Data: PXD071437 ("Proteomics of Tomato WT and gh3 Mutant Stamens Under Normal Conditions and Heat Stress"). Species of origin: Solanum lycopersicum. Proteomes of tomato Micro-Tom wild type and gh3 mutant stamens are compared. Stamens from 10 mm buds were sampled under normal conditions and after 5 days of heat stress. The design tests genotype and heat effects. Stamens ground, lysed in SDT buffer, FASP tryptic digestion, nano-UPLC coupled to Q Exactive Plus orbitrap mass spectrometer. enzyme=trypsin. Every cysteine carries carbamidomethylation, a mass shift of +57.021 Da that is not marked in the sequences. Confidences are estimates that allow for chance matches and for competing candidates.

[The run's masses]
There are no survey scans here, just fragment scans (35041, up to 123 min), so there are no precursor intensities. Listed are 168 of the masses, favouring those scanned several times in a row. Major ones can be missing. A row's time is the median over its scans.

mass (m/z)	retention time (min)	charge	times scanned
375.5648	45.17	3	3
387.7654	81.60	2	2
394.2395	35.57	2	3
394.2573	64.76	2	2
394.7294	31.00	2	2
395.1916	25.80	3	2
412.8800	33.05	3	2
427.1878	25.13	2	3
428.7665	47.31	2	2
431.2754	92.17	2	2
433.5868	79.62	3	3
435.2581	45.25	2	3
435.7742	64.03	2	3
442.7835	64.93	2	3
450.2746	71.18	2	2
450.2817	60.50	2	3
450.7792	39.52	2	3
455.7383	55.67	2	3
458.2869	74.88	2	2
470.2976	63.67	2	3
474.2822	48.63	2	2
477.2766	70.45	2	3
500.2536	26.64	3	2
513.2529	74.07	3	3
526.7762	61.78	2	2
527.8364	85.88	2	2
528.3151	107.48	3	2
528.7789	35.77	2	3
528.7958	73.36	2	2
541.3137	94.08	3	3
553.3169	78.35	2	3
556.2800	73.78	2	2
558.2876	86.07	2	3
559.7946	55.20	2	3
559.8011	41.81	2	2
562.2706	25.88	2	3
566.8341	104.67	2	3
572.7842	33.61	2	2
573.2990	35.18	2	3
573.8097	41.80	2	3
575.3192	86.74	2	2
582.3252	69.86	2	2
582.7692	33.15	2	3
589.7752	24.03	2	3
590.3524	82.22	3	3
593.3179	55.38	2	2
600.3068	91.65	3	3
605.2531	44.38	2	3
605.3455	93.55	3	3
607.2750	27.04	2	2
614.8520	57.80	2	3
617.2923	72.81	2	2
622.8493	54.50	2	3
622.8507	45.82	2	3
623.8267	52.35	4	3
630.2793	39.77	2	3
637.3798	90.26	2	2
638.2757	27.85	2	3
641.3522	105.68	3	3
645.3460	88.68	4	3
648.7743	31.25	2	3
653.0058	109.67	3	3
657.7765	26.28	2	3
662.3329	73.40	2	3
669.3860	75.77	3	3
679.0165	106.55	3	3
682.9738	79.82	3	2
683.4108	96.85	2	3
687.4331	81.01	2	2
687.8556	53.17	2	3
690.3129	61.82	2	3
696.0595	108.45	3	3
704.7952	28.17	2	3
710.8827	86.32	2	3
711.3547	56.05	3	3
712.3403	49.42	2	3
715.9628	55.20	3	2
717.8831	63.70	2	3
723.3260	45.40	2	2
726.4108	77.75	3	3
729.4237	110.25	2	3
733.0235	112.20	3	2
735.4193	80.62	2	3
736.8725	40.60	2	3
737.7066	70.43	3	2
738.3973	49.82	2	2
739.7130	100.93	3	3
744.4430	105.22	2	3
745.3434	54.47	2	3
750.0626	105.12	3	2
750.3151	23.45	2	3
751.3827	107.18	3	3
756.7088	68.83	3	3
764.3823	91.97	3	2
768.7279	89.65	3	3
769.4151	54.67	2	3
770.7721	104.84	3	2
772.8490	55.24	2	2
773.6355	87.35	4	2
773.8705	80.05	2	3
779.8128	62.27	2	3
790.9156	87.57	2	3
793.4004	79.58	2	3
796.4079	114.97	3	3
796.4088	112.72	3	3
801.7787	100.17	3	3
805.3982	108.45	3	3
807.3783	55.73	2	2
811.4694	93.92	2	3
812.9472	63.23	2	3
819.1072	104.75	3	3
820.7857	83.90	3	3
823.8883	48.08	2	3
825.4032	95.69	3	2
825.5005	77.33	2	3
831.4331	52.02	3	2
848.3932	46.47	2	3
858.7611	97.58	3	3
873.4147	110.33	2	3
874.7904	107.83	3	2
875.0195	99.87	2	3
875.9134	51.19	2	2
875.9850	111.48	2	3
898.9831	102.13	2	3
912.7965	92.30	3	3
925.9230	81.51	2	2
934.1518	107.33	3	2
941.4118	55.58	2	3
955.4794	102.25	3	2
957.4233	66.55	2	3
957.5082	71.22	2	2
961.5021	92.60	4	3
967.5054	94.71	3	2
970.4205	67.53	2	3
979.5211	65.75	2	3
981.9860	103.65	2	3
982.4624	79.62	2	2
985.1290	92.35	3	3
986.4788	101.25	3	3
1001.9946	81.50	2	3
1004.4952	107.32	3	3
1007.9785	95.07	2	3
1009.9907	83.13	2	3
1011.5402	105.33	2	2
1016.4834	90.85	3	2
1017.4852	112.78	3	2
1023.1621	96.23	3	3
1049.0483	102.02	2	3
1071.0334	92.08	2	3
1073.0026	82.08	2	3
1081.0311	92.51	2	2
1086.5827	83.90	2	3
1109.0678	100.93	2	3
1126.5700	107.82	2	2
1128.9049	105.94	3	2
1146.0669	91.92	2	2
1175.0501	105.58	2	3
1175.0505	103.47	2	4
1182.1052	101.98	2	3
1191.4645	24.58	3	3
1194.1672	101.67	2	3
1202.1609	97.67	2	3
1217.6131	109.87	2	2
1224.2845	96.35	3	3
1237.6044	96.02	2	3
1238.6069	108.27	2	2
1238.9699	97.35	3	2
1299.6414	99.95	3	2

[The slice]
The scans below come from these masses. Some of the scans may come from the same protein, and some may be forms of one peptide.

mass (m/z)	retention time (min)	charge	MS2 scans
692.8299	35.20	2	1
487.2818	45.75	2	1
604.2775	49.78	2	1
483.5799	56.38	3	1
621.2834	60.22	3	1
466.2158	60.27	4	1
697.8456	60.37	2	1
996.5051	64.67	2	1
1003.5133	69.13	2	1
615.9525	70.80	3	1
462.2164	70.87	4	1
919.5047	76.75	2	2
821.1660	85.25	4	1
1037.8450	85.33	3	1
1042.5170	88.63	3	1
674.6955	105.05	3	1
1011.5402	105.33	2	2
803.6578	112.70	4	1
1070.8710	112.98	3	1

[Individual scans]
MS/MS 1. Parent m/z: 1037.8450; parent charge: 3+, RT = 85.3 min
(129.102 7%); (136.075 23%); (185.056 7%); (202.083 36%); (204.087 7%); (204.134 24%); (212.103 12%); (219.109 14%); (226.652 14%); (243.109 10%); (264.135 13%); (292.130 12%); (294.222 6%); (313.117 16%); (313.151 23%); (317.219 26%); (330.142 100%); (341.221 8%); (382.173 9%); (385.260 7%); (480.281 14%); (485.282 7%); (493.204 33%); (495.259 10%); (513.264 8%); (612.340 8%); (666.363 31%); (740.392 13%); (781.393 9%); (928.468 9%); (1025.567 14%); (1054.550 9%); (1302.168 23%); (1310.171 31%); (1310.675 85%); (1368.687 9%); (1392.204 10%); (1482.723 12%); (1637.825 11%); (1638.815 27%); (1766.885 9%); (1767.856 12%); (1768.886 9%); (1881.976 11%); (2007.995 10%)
Assigned peaks: 129.102 = y1-H2O | 136.075 = immonium Y | 185.056 = b2-NH3 | 202.083 = b2 | 204.134 = y2 | 212.103 = internal PN | 243.109 = internal NQ | 264.135 = internal QY-CO | 292.130 = internal QY | 313.117 = b3-NH3 | 313.151 = internal PNT | 317.219 = y3 | 330.142 = b3 | 341.221 = internal LVQ | 480.281 = y4 | 493.204 = b4 | 513.264 = internal PNTSL | 612.340 = internal PNTSLV | 666.363 = y5 | 781.393 = y6 | 1310.171 = y23++ | 1310.675 = y23++ isotope | 1637.825 = y14 | 2007.995 = y17
First choice: SNQYPNTSLVQIEGVNTKEEVDWYLGK (prob. 0.90)

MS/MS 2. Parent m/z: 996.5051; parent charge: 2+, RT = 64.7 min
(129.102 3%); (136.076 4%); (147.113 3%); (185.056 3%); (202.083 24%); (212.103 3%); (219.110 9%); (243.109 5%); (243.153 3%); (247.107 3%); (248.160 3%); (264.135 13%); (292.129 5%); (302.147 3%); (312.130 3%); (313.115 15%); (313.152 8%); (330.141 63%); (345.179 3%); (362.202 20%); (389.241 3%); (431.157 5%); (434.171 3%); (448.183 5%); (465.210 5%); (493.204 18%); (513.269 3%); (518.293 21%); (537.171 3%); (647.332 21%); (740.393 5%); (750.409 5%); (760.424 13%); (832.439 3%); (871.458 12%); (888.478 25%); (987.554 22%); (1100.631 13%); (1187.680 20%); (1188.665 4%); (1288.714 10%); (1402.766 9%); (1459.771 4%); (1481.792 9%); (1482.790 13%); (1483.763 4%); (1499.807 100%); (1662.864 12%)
Against scan 1, this peptide measures about 1119.52 Da lighter. Recurring here: that scan's b2, b3 and b4. Shifted by that mass, divided by the ion's charge: that scan's y17 to 888.478 (y8 here), y23++ to 750.409 (y14++ here).
Assigned peaks: 129.102 = y1-H2O | 136.076 = immonium Y | 147.113 = y1 | 185.056 = b2-NH3 | 202.083 = b2 | 212.103 = internal PN | 243.109 = internal NQ | 248.160 = y2 | 264.135 = internal QY-CO | 292.129 = internal QY | 302.147 = a3 | 312.130 = b3-H2O | 313.115 = b3-NH3 | 313.152 = internal PNT | 330.141 = b3 | 345.179 = y3-NH3 | 362.202 = y3 | 465.210 = a4 | 493.204 = b4 | 513.269 = internal PNTSL | 518.293 = y5 | 647.332 = y6 | 750.409 = y14++ | 760.424 = y7 | 871.458 = y8-NH3 | 888.478 = y8 | 987.554 = y9 | 1100.631 = y10 | 1187.680 = y11 | 1288.714 = y12 | 1402.766 = y13 | 1481.792 = y14-H2O | 1482.790 = y14-NH3 | 1499.807 = y14 | 1662.864 = y15
First choice: SNQYPNTSLVQIEGVNTK (prob. 0.99)

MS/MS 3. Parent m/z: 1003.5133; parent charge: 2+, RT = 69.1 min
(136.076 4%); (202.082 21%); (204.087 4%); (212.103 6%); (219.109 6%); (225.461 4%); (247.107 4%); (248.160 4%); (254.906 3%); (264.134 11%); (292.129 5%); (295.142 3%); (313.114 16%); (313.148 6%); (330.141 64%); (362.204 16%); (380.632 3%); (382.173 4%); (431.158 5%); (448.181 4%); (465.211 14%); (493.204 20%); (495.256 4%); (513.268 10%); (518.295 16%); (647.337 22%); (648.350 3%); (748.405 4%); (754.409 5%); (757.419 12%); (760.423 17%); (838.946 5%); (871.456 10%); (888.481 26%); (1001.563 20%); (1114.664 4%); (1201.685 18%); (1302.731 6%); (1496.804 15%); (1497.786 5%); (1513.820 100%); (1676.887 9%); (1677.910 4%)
Assigned peaks: 136.076 = immonium Y | 202.082 = b2 | 212.103 = internal PN | 248.160 = y2 | 264.134 = internal QY-CO | 292.129 = internal QY | 313.114 = b3-NH3 | 330.141 = b3 | 362.204 = y3 | 465.211 = a4 | 493.204 = b4 | 513.268 = internal PNTSL | 518.295 = y5 | 647.337 = y6 | 748.405 = y14-H2O++ | 757.419 = y14++ | 760.423 = y7 | 838.946 = y15++ | 871.456 = y8-NH3 | 888.481 = y8 | 1001.563 = y9 | 1201.685 = y11 | 1302.731 = y12 | 1496.804 = y14-NH3 | 1513.820 = y14 | 1676.887 = y15
First choice: SNQYPNTSLIQIEGVNTK (prob. 0.99)

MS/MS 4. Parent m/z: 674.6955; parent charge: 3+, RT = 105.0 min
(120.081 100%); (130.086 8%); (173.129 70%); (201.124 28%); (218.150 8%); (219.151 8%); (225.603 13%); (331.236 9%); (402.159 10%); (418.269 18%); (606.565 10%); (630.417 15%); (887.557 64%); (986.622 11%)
Assigned peaks: 120.081 = immonium F | 130.086 = y1-NH3 | 173.129 = a2 | 201.124 = b2 | 218.150 = y2 | 331.236 = y3 | 418.269 = y4 | 630.417 = y6 | 887.557 = y9 | 986.622 = y10
First choice: TVDTTGAGDAFVGSLLVSIAK (prob. 0.90)

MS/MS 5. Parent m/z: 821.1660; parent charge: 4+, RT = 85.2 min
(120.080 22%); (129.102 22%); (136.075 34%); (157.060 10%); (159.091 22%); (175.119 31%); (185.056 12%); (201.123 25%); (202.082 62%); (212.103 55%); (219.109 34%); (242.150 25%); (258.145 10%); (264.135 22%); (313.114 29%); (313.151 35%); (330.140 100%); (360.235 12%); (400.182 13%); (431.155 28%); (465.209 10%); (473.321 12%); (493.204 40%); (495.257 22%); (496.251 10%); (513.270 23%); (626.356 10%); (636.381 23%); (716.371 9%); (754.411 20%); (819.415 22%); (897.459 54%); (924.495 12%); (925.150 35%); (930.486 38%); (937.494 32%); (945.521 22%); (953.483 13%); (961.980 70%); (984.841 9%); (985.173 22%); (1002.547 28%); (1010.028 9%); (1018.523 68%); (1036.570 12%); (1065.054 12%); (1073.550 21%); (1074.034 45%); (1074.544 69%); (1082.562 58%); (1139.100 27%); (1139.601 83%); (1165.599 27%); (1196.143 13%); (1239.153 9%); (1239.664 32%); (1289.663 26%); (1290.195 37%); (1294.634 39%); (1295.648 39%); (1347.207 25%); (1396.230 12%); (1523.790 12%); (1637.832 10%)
Compared with scan 3, the neutral mass is about 1275.62 Da heavier. The peaks in common include scan 3's b2, b3 and b4. Moved by the same mass: scan 3's y2 to 1523.790 (y12 here), y3 to 1637.832 (y13 here).
Assigned peaks: 136.075 = immonium Y | 159.091 = immonium W | 175.119 = y1 | 185.056 = b2-NH3 | 201.123 = internal SL | 202.082 = b2 | 212.103 = internal PN | 242.150 = internal IQ | 258.145 = internal KE | 313.114 = b3-NH3 | 313.151 = internal PNT | 330.140 = b3 | 360.235 = y3 | 400.182 = internal PNTS | 465.209 = a4 | 473.321 = y4 | 493.204 = b4 | 513.270 = internal PNTSL | 636.381 = y5 | 819.415 = y13++ | 897.459 = y15++ | 930.486 = y24+++ | 937.494 = y7 | 953.483 = y16-NH3++ | 961.980 = y16++ | 984.841 = y25+++ | 985.173 = y25+++ isotope | 1018.523 = y17++ | 1036.570 = y8 | 1073.550 = y18-H2O++ | 1074.034 = y18-NH3++ | 1074.544 = y18-NH3++ isotope | 1082.562 = y18++ | 1139.100 = y19++ | 1165.599 = y9 | 1239.153 = y21++ | 1289.663 = y22++ | 1294.634 = y10 | 1295.648 = y10 isotope | 1523.790 = y12 | 1637.832 = y13
First choice: SNQYPNTSLIQIEGVNTKEEVDWYLGKR (prob. 0.99)

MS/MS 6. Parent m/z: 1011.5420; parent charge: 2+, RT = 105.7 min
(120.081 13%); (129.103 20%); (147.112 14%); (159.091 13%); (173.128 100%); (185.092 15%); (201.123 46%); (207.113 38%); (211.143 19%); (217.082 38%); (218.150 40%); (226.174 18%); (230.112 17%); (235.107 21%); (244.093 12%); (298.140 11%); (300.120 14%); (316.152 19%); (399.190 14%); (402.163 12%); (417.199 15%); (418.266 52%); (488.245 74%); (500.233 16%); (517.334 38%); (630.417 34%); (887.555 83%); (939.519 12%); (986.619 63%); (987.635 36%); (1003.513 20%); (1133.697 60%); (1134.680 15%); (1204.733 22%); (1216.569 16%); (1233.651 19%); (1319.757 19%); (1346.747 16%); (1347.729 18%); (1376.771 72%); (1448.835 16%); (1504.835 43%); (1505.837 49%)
The same neutral mass as scan 4, in a different charge state. Shared peaks include scan 4's b2, y2, y4, y6, y9 and y10.
Assigned peaks: 120.081 = immonium F | 129.103 = y1-H2O | 147.112 = y1 | 173.128 = a2 | 201.123 = b2 | 217.082 = internal DT | 218.150 = y2 | 230.112 = internal TGA | 244.093 = internal AGD | 298.140 = b3-H2O | 316.152 = b3 | 399.190 = b4-H2O | 417.199 = b4 | 418.266 = y4 | 500.233 = b5-H2O | 517.334 = y5 | 630.417 = y6 | 887.555 = y9 | 986.619 = y10 | 1133.697 = y11 | 1204.733 = y12 | 1319.757 = y13 | 1376.771 = y14 | 1504.835 = y16 | 1505.837 = y16 isotope
First choice: TVDTTGAGDAFVGSLLVSIAK (prob. 0.99)

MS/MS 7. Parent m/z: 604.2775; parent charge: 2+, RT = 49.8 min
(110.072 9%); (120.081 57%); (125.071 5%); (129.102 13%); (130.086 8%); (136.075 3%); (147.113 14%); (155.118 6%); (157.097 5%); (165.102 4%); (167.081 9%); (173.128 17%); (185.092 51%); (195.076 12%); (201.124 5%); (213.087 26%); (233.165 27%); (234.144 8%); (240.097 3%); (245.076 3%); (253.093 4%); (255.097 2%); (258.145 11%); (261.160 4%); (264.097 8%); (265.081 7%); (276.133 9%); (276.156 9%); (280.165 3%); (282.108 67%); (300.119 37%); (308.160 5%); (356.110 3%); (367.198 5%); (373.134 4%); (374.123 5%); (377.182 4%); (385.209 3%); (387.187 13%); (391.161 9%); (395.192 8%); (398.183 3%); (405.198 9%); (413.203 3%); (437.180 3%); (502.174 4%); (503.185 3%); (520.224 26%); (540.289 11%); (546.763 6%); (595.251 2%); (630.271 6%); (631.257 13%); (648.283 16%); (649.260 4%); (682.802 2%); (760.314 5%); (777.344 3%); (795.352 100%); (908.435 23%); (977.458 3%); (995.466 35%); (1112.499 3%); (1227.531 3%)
Assigned peaks: 120.081 = immonium F | 129.102 = y1-H2O | 130.086 = y1-NH3 | 147.113 = y1 | 173.128 = internal SI-CO | 185.092 = a2 | 195.076 = b2-H2O | 201.124 = internal SI | 213.087 = b2 | 233.165 = internal IF-CO | 245.076 = internal DE | 258.145 = y2-H2O | 261.160 = internal IF | 276.133 = internal FQ | 276.156 = y2 | 282.108 = b3-H2O | 300.119 = b3 | 373.134 = internal QDE | 385.209 = a4 | 387.187 = y3-H2O | 391.161 = internal FQD | 395.192 = b4-H2O | 398.183 = y6++ | 405.198 = y3 | 413.203 = b4 | 502.174 = internal QDEE | 520.224 = y4 | 546.763 = y9++ | 630.271 = y5-H2O | 631.257 = y5-NH3 | 648.283 = y5 | 777.344 = y6-H2O | 795.352 = y6 | 908.435 = y7 | 977.458 = y8-H2O | 995.466 = y8
First choice: DPSIFQDEEK (prob. 0.99)

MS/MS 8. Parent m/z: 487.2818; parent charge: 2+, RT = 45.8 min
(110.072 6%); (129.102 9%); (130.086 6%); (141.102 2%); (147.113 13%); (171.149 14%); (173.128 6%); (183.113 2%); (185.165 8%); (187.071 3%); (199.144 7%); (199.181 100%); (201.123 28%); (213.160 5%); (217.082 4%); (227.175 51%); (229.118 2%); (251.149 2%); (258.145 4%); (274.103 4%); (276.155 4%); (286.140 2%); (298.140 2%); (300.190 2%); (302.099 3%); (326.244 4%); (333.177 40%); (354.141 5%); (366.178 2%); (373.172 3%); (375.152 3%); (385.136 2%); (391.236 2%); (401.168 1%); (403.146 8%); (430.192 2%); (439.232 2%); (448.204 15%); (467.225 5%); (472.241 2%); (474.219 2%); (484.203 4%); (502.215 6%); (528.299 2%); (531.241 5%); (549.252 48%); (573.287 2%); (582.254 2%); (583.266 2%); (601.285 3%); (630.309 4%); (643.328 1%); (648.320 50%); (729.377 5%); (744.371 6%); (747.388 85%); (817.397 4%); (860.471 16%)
Assigned peaks: 129.102 = y1-H2O | 130.086 = y1-NH3 | 147.113 = y1 | 171.149 = internal VV-CO | 173.128 = internal VT-CO | 183.113 = internal VT-H2O | 185.165 = internal LV-CO | 187.071 = internal GE | 199.144 = internal VV | 199.181 = a2 | 201.123 = internal VT | 213.160 = internal LV | 217.082 = internal TD | 227.175 = b2 | 258.145 = y2-H2O | 274.103 = internal TDG | 276.155 = y2 | 300.190 = internal VVT | 302.099 = internal DGE | 326.244 = b3 | 333.177 = y3 | 373.172 = internal VTDG | 403.146 = internal TDGE | 430.192 = y4-H2O | 448.204 = y4 | 531.241 = y5-H2O | 549.252 = y5 | 630.309 = y6-H2O | 648.320 = y6 | 729.377 = y7-H2O | 747.388 = y7 | 860.471 = y8
First choice: LLVVTDGEK (prob. 0.99)

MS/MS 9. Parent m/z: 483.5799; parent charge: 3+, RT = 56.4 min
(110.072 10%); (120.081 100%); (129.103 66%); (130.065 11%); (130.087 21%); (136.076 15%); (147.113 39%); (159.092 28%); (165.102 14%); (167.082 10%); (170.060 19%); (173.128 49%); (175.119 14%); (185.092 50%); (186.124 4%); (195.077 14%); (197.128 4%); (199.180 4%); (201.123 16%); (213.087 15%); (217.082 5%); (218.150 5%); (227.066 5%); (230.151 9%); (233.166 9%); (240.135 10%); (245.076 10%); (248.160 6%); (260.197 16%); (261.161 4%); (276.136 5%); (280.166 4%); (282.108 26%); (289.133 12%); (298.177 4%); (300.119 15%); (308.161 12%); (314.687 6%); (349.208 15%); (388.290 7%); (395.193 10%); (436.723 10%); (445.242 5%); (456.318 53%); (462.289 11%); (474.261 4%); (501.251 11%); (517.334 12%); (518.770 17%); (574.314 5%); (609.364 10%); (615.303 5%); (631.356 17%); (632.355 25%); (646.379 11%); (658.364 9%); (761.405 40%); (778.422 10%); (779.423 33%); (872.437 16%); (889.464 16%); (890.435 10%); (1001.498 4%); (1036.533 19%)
Relative to scan 7, the neutral mass is about 241.18 Da heavier. Recurring here: scan 7's b2, b3 and y1. Moved by the same mass: scan 7's y2 to 517.334 (y4 here), y3 to 646.379 (y5 here), y4 to 761.405 (y6 here), y5 to 889.464 (y7 here), y6 to 1036.533 (y8 here).
Assigned peaks: 120.081 = immonium F | 129.103 = y1-H2O | 130.087 = y1-NH3 | 147.113 = y1 | 173.128 = internal SI-CO | 185.092 = a2 | 195.077 = b2-H2O | 201.123 = internal SI | 213.087 = b2 | 217.082 = internal DE-CO | 227.066 = internal DE-H2O | 233.166 = internal IF-CO | 245.076 = internal DE | 260.197 = y2 | 261.161 = internal IF | 276.136 = internal FQ | 280.166 = internal PSI-H2O | 282.108 = b3-H2O | 298.177 = internal PSI | 300.119 = b3 | 314.687 = y5-H2O++ | 388.290 = y3 | 395.193 = b4-H2O | 436.723 = y7-NH3++ | 445.242 = y11+++ | 517.334 = y4 | 518.770 = y8++ | 646.379 = y5 | 761.405 = y6 | 872.437 = y7-NH3 | 889.464 = y7 | 1036.533 = y8
First choice: DPSIFQDEEKLK (prob. 0.99)

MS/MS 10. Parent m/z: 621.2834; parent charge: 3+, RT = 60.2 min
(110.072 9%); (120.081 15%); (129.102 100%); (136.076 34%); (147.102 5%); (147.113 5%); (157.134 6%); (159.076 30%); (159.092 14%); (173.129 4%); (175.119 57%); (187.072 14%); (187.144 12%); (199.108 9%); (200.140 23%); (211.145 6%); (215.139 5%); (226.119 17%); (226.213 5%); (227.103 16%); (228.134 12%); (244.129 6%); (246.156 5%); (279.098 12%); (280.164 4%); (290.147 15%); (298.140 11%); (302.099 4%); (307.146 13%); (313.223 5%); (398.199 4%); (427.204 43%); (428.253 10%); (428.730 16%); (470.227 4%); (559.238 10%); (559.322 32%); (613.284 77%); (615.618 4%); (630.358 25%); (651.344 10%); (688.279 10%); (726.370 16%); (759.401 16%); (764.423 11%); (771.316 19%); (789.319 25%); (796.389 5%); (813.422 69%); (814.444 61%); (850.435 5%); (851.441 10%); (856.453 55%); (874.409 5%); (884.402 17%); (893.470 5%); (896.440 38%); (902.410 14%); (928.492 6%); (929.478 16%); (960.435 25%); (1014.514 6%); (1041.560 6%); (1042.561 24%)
Assigned peaks: 110.072 = immonium H | 159.076 = a2 | 159.092 = immonium W | 175.119 = y1 | 187.072 = b2 | 290.147 = y2 | 298.140 = y4-H2O++ | 302.099 = b3 | 307.146 = y4++ | 398.199 = y6-H2O++ | 427.204 = y3 | 559.238 = b5 | 613.284 = y4 | 688.279 = b6 | 726.370 = y5 | 771.316 = b7-H2O | 789.319 = b7 | 884.402 = b8-H2O | 896.440 = y7-CH4SO | 902.410 = b8 | 960.435 = y7
First choice: DADKEETIM[+15.9949]SLWHDR (prob. 0.99)

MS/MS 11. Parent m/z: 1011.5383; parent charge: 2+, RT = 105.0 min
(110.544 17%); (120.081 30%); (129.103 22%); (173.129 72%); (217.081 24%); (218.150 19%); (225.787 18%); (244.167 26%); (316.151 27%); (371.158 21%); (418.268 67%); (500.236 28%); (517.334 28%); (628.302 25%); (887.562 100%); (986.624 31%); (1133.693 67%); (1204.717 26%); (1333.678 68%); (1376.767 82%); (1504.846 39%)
Same neutral mass as scan 4, in a different charge state and at about the same time. The peaks in common include that scan's y2, y4, y9 and y10.
Assigned peaks: 120.081 = immonium F | 129.103 = y1-H2O | 173.129 = a2 | 217.081 = internal DT | 218.150 = y2 | 316.151 = b3 | 418.268 = y4 | 500.236 = b5-H2O | 517.334 = y5 | 628.302 = b7-H2O | 887.562 = y9 | 986.624 = y10 | 1133.693 = y11 | 1204.717 = y12 | 1376.767 = y14 | 1504.846 = y16
First choice: TVDTTGAGDAFVGSLLVSIAK (prob. 0.99)

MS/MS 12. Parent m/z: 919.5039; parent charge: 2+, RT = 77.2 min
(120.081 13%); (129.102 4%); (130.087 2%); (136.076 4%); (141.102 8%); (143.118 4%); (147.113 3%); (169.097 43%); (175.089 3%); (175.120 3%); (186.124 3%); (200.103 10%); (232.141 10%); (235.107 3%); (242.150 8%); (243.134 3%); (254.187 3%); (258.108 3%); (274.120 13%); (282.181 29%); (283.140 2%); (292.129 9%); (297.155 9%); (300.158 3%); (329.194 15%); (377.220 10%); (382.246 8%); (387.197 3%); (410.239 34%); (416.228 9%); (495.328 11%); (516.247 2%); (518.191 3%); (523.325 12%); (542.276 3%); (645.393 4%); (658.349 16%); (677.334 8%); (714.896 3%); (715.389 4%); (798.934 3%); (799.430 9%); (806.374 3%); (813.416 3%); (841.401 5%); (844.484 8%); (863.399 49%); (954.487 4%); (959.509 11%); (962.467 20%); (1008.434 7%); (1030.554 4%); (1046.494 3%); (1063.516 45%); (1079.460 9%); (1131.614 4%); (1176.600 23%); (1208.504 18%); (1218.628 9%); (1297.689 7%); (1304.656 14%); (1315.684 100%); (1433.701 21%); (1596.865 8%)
Assigned peaks: 129.102 = y1-H2O | 130.087 = y1-NH3 | 147.113 = y1 | 242.150 = b3 | 258.108 = internal ADA | 282.181 = internal AIP | 382.246 = a5 | 410.239 = b5 | 495.328 = a6 | 523.325 = b6 | 645.393 = y7 | 658.349 = y14++ | 714.896 = y15++ | 798.934 = y17++ | 844.484 = y9 | 959.509 = y10 | 1030.554 = y11 | 1131.614 = y12 | 1176.600 = b13-NH3 | 1218.628 = y13 | 1297.689 = y14-H2O | 1315.684 = y14 | 1596.865 = y17
First choice: GAIPALPSTADAQGLIAGSK (prob. 0.99)
Likely co-fragmented peptide: FSGIEQLTVGENFSPGR [z=2] - 175.120 = y1 | 232.141 = y2 | 235.107 = b2 | 292.129 = b3 | 329.194 = y3 | 416.228 = y4 | 677.334 = y6 | 863.399 = y8 | 962.467 = y9 | 1063.516 = y10 | 1304.656 = y12 | 1433.701 = y13

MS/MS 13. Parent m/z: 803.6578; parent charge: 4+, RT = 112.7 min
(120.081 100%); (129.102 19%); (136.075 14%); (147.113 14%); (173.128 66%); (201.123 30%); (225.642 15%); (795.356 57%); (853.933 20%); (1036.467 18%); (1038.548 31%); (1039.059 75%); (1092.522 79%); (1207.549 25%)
Assigned peaks: 120.081 = immonium F | 129.102 = y1-H2O | 147.113 = y1 | 173.128 = a2 | 201.123 = b2 | 795.356 = y6 | 1036.467 = b11 | 1038.548 = y19++ | 1039.059 = y19++ isotope | 1092.522 = y9 | 1207.549 = y10
First choice: TVDTTGAGDAFVGSLLVSIAKDPSIFQDEEK at M+1 (prob. 0.60)

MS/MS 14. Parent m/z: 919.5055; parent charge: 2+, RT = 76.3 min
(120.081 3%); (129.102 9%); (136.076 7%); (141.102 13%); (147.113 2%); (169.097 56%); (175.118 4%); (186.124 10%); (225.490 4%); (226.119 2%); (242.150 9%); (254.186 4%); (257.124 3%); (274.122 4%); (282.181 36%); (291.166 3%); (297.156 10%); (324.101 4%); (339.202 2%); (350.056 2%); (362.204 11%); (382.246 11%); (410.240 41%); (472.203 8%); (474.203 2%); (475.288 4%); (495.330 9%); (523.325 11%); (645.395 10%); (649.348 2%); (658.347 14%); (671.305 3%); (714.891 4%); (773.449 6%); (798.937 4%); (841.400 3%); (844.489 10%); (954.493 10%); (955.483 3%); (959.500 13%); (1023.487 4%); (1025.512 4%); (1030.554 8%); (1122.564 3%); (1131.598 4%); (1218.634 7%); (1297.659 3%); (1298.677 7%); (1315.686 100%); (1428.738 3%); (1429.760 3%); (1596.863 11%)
Same precursor as scan 12. The peaks in common include scan 12's y11, y12, y13, y14, y14++, y15++, y17 and y17++.
Assigned peaks: 129.102 = y1-H2O | 141.102 = internal PA-CO | 147.113 = y1 | 169.097 = internal PA | 242.150 = b3 | 257.124 = internal AQG | 282.181 = internal AIP | 291.166 = y3 | 339.202 = b4 | 362.204 = y4 | 382.246 = a5 | 410.240 = b5 | 472.203 = internal PSTAD | 475.288 = y5 | 495.330 = a6 | 523.325 = b6 | 645.395 = y7 | 658.347 = y14++ | 714.891 = y15++ | 773.449 = y8 | 798.937 = y17++ | 844.489 = y9 | 1030.554 = y11 | 1131.598 = y12 | 1218.634 = y13 | 1315.686 = y14 | 1596.863 = y17
First choice: GAIPALPSTADAQGLIAGSK (prob. 0.99)

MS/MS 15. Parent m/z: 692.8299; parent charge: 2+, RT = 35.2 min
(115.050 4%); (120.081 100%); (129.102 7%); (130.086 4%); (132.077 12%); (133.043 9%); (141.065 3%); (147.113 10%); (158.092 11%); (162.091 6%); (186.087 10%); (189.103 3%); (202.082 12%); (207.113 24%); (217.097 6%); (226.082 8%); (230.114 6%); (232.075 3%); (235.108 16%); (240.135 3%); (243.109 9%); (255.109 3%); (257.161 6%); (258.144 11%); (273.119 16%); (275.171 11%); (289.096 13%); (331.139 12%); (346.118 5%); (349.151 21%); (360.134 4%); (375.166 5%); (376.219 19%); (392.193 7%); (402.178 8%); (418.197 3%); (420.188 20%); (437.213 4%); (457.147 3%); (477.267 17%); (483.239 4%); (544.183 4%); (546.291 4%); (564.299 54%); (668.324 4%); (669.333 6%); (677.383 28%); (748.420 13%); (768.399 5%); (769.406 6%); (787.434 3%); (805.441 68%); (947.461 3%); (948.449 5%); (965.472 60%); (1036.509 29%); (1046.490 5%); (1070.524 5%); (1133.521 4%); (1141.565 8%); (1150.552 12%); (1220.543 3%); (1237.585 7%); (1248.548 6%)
Assigned peaks: 120.081 = immonium F | 129.102 = y1-H2O | 130.086 = y1-NH3 | 133.043 = immonium C(cam) | 147.113 = y1 | 158.092 = internal NA-CO | 186.087 = internal NA | 202.082 = internal SN | 207.113 = a2 | 217.097 = b2-H2O | 230.114 = internal TQ | 232.075 = internal AC | 235.108 = b2 | 255.109 = internal SNA-H2O | 257.161 = y2-H2O | 258.144 = y2-NH3 | 273.119 = internal SNA | 275.171 = y2 | 289.096 = internal ACG | 331.139 = b3-H2O | 346.118 = internal NAC | 349.151 = b3 | 360.134 = internal ACGA | 376.219 = y3 | 392.193 = a4 | 402.178 = b4-H2O | 420.188 = b4 | 477.267 = y4 | 483.239 = y9++ | 546.291 = y5-H2O | 564.299 = y5 | 677.383 = y6 | 748.420 = y7 | 787.434 = y8-H2O | 805.441 = y8 | 947.461 = y9-H2O | 948.449 = y9-NH3 | 965.472 = y9 | 1036.509 = y10 | 1133.521 = y11-NH3 | 1150.552 = y11 | 1220.543 = b12-H2O | 1237.585 = y12
First choice: FSNACGAISTTQK (prob. 0.99)

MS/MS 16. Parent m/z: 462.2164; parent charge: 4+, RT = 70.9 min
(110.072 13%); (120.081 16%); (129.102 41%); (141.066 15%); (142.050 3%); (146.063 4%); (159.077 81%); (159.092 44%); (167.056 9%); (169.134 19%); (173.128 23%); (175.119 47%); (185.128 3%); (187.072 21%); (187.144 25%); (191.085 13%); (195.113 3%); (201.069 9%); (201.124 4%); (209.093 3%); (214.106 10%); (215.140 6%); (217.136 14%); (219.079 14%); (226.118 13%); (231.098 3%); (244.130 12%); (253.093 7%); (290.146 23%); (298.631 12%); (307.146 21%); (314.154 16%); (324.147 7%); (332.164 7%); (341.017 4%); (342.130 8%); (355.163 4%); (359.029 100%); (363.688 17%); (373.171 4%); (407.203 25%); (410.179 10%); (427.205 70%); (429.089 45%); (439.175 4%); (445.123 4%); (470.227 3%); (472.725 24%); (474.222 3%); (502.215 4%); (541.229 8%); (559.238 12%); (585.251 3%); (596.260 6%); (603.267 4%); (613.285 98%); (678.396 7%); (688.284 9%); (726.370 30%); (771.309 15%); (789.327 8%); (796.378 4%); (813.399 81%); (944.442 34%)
Compared with scan 10, the neutral mass is about 15.99 Da lighter. Recurring here: that scan's b6, b7, y1, y2, y3, y4, y4++ and y5. Moved by the same mass: scan 10's y7 to 944.442.
Assigned peaks: 110.072 = immonium H | 159.077 = a2 | 159.092 = immonium W | 173.128 = internal SL-CO | 175.119 = y1 | 187.072 = b2 | 187.144 = internal TI-CO | 191.085 = internal MS-CO | 201.069 = internal MS-H2O | 201.124 = internal SL | 214.106 = y3++ | 215.140 = internal TI | 219.079 = internal MS | 231.098 = internal ET | 244.130 = internal DK | 253.093 = internal HD | 290.146 = y2 | 298.631 = y4-NH3++ | 307.146 = y4++ | 314.154 = internal IMS-H2O | 324.147 = internal WH | 332.164 = internal IMS | 355.163 = internal DKE-H2O | 363.688 = y5++ | 373.171 = internal DKE | 407.203 = y6++ | 410.179 = y3-NH3 | 427.205 = y3 | 439.175 = internal WHD | 472.725 = y7++ | 502.215 = internal DKEE | 541.229 = b5-H2O | 559.238 = b5 | 596.260 = y4-NH3 | 613.285 = y4 | 688.284 = b6 | 726.370 = y5 | 771.309 = b7-H2O | 789.327 = b7 | 796.378 = y6-NH3 | 813.399 = y6 | 944.442 = y7
First choice: DADKEETIMSLWHDR (prob. 0.99)

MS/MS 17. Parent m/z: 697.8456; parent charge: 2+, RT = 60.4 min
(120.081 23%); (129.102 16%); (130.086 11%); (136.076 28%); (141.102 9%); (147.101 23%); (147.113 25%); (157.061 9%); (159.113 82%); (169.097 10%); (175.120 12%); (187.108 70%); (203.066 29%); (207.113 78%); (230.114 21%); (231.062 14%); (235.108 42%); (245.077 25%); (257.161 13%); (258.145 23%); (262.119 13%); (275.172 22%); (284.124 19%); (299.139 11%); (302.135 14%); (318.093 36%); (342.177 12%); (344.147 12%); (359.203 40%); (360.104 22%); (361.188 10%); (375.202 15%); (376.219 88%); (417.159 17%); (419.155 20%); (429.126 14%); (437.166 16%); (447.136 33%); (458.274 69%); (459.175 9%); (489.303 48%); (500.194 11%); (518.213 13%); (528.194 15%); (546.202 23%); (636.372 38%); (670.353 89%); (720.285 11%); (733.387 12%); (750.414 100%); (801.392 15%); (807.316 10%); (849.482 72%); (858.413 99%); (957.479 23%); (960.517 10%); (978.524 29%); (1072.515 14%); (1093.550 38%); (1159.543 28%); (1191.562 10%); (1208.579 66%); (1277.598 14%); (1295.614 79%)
Assigned peaks: 120.081 = immonium F | 129.102 = y1-H2O | 130.086 = y1-NH3 | 147.113 = y1 | 159.113 = a2 | 169.097 = b2-H2O | 187.108 = b2 | 203.066 = internal SD | 230.114 = internal TQ | 231.062 = internal DD | 245.077 = internal DE | 257.161 = y2-H2O | 258.145 = y2-NH3 | 262.119 = internal NF | 275.172 = y2 | 284.124 = b3-H2O | 302.135 = b3 | 318.093 = internal SDD | 344.147 = internal DEV | 360.104 = internal DDE | 361.188 = internal VNF | 375.202 = internal NFL | 376.219 = y3 | 417.159 = b4 | 447.136 = internal SDDE | 459.175 = internal DDEV | 489.303 = y4 | 518.213 = a5 | 528.194 = b5-H2O | 546.202 = b5 | 636.372 = y5 | 733.387 = y6-NH3 | 750.414 = y6 | 849.482 = y7 | 960.517 = y8-H2O | 978.524 = y8 | 1093.550 = y9 | 1191.562 = y10-NH3 | 1208.579 = y10 | 1277.598 = y11-H2O | 1295.614 = y11
First choice: VSDDEVNFLTQK (prob. 0.99)

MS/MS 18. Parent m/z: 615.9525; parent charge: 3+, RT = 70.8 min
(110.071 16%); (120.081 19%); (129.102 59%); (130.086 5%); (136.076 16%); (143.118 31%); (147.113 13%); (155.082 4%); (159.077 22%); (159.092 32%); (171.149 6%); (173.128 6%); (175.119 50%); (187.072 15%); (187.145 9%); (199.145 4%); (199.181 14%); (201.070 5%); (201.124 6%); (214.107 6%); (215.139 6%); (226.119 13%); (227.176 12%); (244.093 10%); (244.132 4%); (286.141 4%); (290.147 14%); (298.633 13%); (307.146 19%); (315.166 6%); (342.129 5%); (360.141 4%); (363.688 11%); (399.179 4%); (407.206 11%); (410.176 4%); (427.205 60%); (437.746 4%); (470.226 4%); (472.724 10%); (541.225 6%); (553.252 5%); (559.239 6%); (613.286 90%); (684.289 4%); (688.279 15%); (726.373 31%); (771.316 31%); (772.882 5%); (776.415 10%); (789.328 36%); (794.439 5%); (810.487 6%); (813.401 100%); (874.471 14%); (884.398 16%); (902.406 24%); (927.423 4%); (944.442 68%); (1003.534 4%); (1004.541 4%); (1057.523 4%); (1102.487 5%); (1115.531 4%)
The same neutral mass as scan 16, at another charge and at about the same time. The peaks in common include that scan's y4, y4++, y5, y5++, y6, y6++, y7 and y7++.
Assigned peaks: 110.071 = immonium H | 159.077 = a2 | 159.092 = immonium W | 173.128 = internal SL-CO | 175.119 = y1 | 187.072 = b2 | 187.145 = internal TI-CO | 201.124 = internal SL | 214.107 = y3++ | 215.139 = internal TI | 290.147 = y2 | 298.633 = y4-NH3++ | 307.146 = y4++ | 315.166 = internal ADK | 342.129 = internal EET-H2O | 360.141 = internal EET | 363.688 = y5++ | 407.206 = y6++ | 410.176 = y3-NH3 | 427.205 = y3 | 472.724 = y7++ | 541.225 = b5-H2O | 559.239 = b5 | 613.286 = y4 | 688.279 = b6 | 726.373 = y5 | 771.316 = b7-H2O | 772.882 = y12++ | 789.328 = b7 | 813.401 = y6 | 884.398 = b8-H2O | 902.406 = b8 | 927.423 = y7-NH3 | 944.442 = y7 | 1057.523 = y8
First choice: DADKEETIMSLWHDR (prob. 0.99)

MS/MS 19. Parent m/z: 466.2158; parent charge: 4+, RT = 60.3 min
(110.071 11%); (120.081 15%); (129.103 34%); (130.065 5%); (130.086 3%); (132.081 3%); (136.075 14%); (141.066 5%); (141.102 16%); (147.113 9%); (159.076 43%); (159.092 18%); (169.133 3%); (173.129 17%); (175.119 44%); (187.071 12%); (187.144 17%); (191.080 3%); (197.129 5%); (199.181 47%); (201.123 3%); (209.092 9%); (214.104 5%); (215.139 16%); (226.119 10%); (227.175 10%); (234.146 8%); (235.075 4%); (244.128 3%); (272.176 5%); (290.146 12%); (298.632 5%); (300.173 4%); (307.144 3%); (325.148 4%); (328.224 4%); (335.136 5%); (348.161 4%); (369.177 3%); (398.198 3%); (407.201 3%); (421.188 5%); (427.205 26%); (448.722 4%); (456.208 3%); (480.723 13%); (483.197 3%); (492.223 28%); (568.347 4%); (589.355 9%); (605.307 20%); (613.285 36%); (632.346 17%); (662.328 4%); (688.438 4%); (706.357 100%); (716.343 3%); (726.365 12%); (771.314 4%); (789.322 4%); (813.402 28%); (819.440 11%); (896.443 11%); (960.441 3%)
The same neutral mass as scan 10, in a different charge state and at about the same time. Shared peaks include scan 10's b7, y1, y2, y3, y4, y4++, y5 and y7.
Assigned peaks: 110.071 = immonium H | 159.076 = a2 | 159.092 = immonium W | 175.119 = y1 | 187.071 = b2 | 214.104 = y3++ | 290.146 = y2 | 298.632 = y4-NH3++ | 307.144 = y4++ | 348.161 = internal IM[+15.9949]S | 398.198 = y6-H2O++ | 407.201 = y6++ | 427.205 = y3 | 448.722 = y7-CH4SO++ | 480.723 = y7++ | 613.285 = y4 | 726.365 = y5 | 771.314 = b7-H2O | 789.322 = b7 | 813.402 = y6 | 896.443 = y7-CH4SO | 960.441 = y7
First choice: DADKEETIM[+15.9949]SLWHDR (prob. 0.99)

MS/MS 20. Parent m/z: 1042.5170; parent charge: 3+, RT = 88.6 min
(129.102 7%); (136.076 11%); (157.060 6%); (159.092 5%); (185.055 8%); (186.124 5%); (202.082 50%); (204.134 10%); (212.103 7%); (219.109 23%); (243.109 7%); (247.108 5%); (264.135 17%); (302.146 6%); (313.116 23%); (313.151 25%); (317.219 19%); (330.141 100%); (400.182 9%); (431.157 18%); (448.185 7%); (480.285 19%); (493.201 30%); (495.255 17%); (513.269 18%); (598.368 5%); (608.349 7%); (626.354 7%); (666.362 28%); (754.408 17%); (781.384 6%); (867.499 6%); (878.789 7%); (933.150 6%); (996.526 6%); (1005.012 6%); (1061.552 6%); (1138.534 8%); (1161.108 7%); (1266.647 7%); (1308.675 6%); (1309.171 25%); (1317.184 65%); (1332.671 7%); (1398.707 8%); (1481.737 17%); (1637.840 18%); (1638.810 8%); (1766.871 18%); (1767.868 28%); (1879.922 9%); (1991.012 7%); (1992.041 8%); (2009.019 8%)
Against scan 5, the neutral mass is about 156.11 Da lighter. The peaks in common include scan 5's b2, b3 and b4. Shifted by that mass: scan 5's y3 to 204.134 (y2 here), y4 to 317.219 (y3 here), y5 to 480.285 (y4 here), y7 to 781.384 (y6 here), y10 to 1138.534 (y9 here).
Assigned peaks: 129.102 = y1-H2O | 136.076 = immonium Y | 159.092 = immonium W | 185.055 = b2-NH3 | 186.124 = y2-H2O | 202.082 = b2 | 204.134 = y2 | 212.103 = internal PN | 243.109 = internal NQ | 302.146 = a3 | 313.116 = b3-NH3 | 313.151 = internal PNT | 317.219 = y3 | 330.141 = b3 | 400.182 = internal PNTS | 480.285 = y4 | 493.201 = b4 | 513.269 = internal PNTSL | 626.354 = internal PNTSLI | 666.362 = y5 | 781.384 = y6 | 1138.534 = y9 | 1161.108 = y20++ | 1266.647 = y10 | 1308.675 = y23-NH3++ | 1317.184 = y23++ | 1398.707 = y24++ | 1481.737 = y12 | 1637.840 = y14 | 1766.871 = y15 | 1767.868 = y15 isotope | 1879.922 = y16 | 1991.012 = y17-NH3
First choice: SNQYPNTSLIQIEGVNTKEEVDWYLGK (prob. 0.99)

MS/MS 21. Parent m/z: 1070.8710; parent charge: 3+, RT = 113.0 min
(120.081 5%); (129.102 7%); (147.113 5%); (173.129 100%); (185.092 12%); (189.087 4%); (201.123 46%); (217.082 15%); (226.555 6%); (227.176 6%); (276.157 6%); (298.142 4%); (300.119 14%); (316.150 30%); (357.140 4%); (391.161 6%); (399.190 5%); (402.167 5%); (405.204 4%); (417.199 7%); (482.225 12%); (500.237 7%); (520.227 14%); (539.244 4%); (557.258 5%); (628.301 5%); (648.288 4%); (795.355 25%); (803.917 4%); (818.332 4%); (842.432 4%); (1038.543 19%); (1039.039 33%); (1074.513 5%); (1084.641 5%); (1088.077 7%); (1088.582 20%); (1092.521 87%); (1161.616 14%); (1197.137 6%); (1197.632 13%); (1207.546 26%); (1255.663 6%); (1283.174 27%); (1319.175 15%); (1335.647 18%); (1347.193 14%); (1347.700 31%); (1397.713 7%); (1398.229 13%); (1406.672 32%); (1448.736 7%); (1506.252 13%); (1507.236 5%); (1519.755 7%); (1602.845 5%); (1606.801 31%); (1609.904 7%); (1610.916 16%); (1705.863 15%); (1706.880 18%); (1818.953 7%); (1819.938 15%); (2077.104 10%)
Relative to scan 6, the neutral mass is about 1188.52 Da heavier. The peaks in common include scan 6's b2, b3, b4 and y1. Shifted by that mass: that scan's y2 to 1406.672 (y12 here), y4 to 1606.801 (y14 here), y5 to 1705.863 (y15 here), y6 to 1818.953 (y16 here).
Assigned peaks: 120.081 = immonium F | 129.102 = y1-H2O | 147.113 = y1 | 173.129 = a2 | 185.092 = internal PS | 189.087 = internal DT-CO | 201.123 = b2 | 217.082 = internal DT | 227.176 = internal LL | 276.157 = y2 | 298.142 = b3-H2O | 300.119 = internal DPS | 316.150 = b3 | 391.161 = internal FQD | 399.190 = b4-H2O | 405.204 = y3 | 417.199 = b4 | 500.237 = b5-H2O | 520.227 = y4 | 557.258 = b6-H2O | 628.301 = b7-H2O | 648.288 = y5 | 795.355 = y6 | 1038.543 = y19++ | 1039.039 = y19++ isotope | 1074.513 = y9-H2O | 1088.077 = y20++ | 1092.521 = y9 | 1161.616 = y21++ | 1197.137 = y22++ | 1197.632 = y22++ isotope | 1207.546 = y10 | 1283.174 = y24++ | 1335.647 = y11 | 1347.193 = y26++ | 1347.700 = y26++ isotope | 1397.713 = y27++ | 1406.672 = y12 | 1519.755 = y13 | 1606.801 = y14 | 1705.863 = y15 | 1706.880 = y15 isotope | 1818.953 = y16
First choice: TVDTTGAGDAFVGSLLVSIAKDPSIFQDEEK (prob. 0.99)

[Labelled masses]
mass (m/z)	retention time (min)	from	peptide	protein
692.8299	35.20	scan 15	FSNACGAISTTQK	Fructokinase-2 (A0A3Q7IVX9)
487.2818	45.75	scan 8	LLVVTDGEK	Fructokinase-2 (A0A3Q7IVX9)
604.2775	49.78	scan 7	DPSIFQDEEK	Fructokinase-2 (A0A3Q7IVX9)
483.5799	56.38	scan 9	DPSIFQDEEKLK	Fructokinase-2 (A0A3Q7IVX9)
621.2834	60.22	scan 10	DADKEETIM[+15.9949]SLWHDR	Fructokinase-2 (A0A3Q7IVX9)
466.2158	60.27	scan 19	DADKEETIM[+15.9949]SLWHDR	Fructokinase-2 (A0A3Q7IVX9)
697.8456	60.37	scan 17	VSDDEVNFLTQK	Fructokinase-2 (A0A3Q7IVX9)
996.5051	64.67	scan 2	SNQYPNTSLVQIEGVNTK	a variant or close relative of 60S ribosomal protein L35a (A0A3Q7FPS6)
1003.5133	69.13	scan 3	SNQYPNTSLIQIEGVNTK	60S ribosomal protein L35a (A0A3Q7FPS6)
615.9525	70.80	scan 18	DADKEETIMSLWHDR	Fructokinase-2 (A0A3Q7IVX9)
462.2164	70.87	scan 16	DADKEETIMSLWHDR	Fructokinase-2 (A0A3Q7IVX9)
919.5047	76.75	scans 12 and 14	GAIPALPSTADAQGLIAGSK	Fructokinase-2 (A0A3Q7IVX9)
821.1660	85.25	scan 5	SNQYPNTSLIQIEGVNTKEEVDWYLGKR	60S ribosomal protein L35a (A0A3Q7FPS6)
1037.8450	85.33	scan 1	SNQYPNTSLVQIEGVNTKEEVDWYLGK	a variant or close relative of 60S ribosomal protein L35a (A0A3Q7FPS6)
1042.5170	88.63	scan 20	SNQYPNTSLIQIEGVNTKEEVDWYLGK	60S ribosomal protein L35a (A0A3Q7FPS6)
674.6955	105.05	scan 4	TVDTTGAGDAFVGSLLVSIAK	Fructokinase-2 (A0A3Q7IVX9)
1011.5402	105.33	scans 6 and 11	TVDTTGAGDAFVGSLLVSIAK	Fructokinase-2 (A0A3Q7IVX9)
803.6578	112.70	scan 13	TVDTTGAGDAFVGSLLVSIAKDPSIFQDEEK at M+1 (uncertain)	Fructokinase-2 (A0A3Q7IVX9), if the peptide is right
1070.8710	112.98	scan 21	TVDTTGAGDAFVGSLLVSIAKDPSIFQDEEK	Fructokinase-2 (A0A3Q7IVX9)

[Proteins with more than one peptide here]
- Scans 1, 2, 3, 5 and 20: 5 peptides of 60S ribosomal protein L35a (A0A3Q7FPS6) or of its close relatives.
- Scans 4, 6, 7, 8, 9, 10, 11, 12, 14, 15, 16, 17, 18, 19 and 21: 9 peptides of Fructokinase-2 (LOC101261091, A0A3Q7IVX9). These scans cover residues 197-223, 226-234, 254-286 and 291-323 of its 325 residues. Scan 13 may belong here too.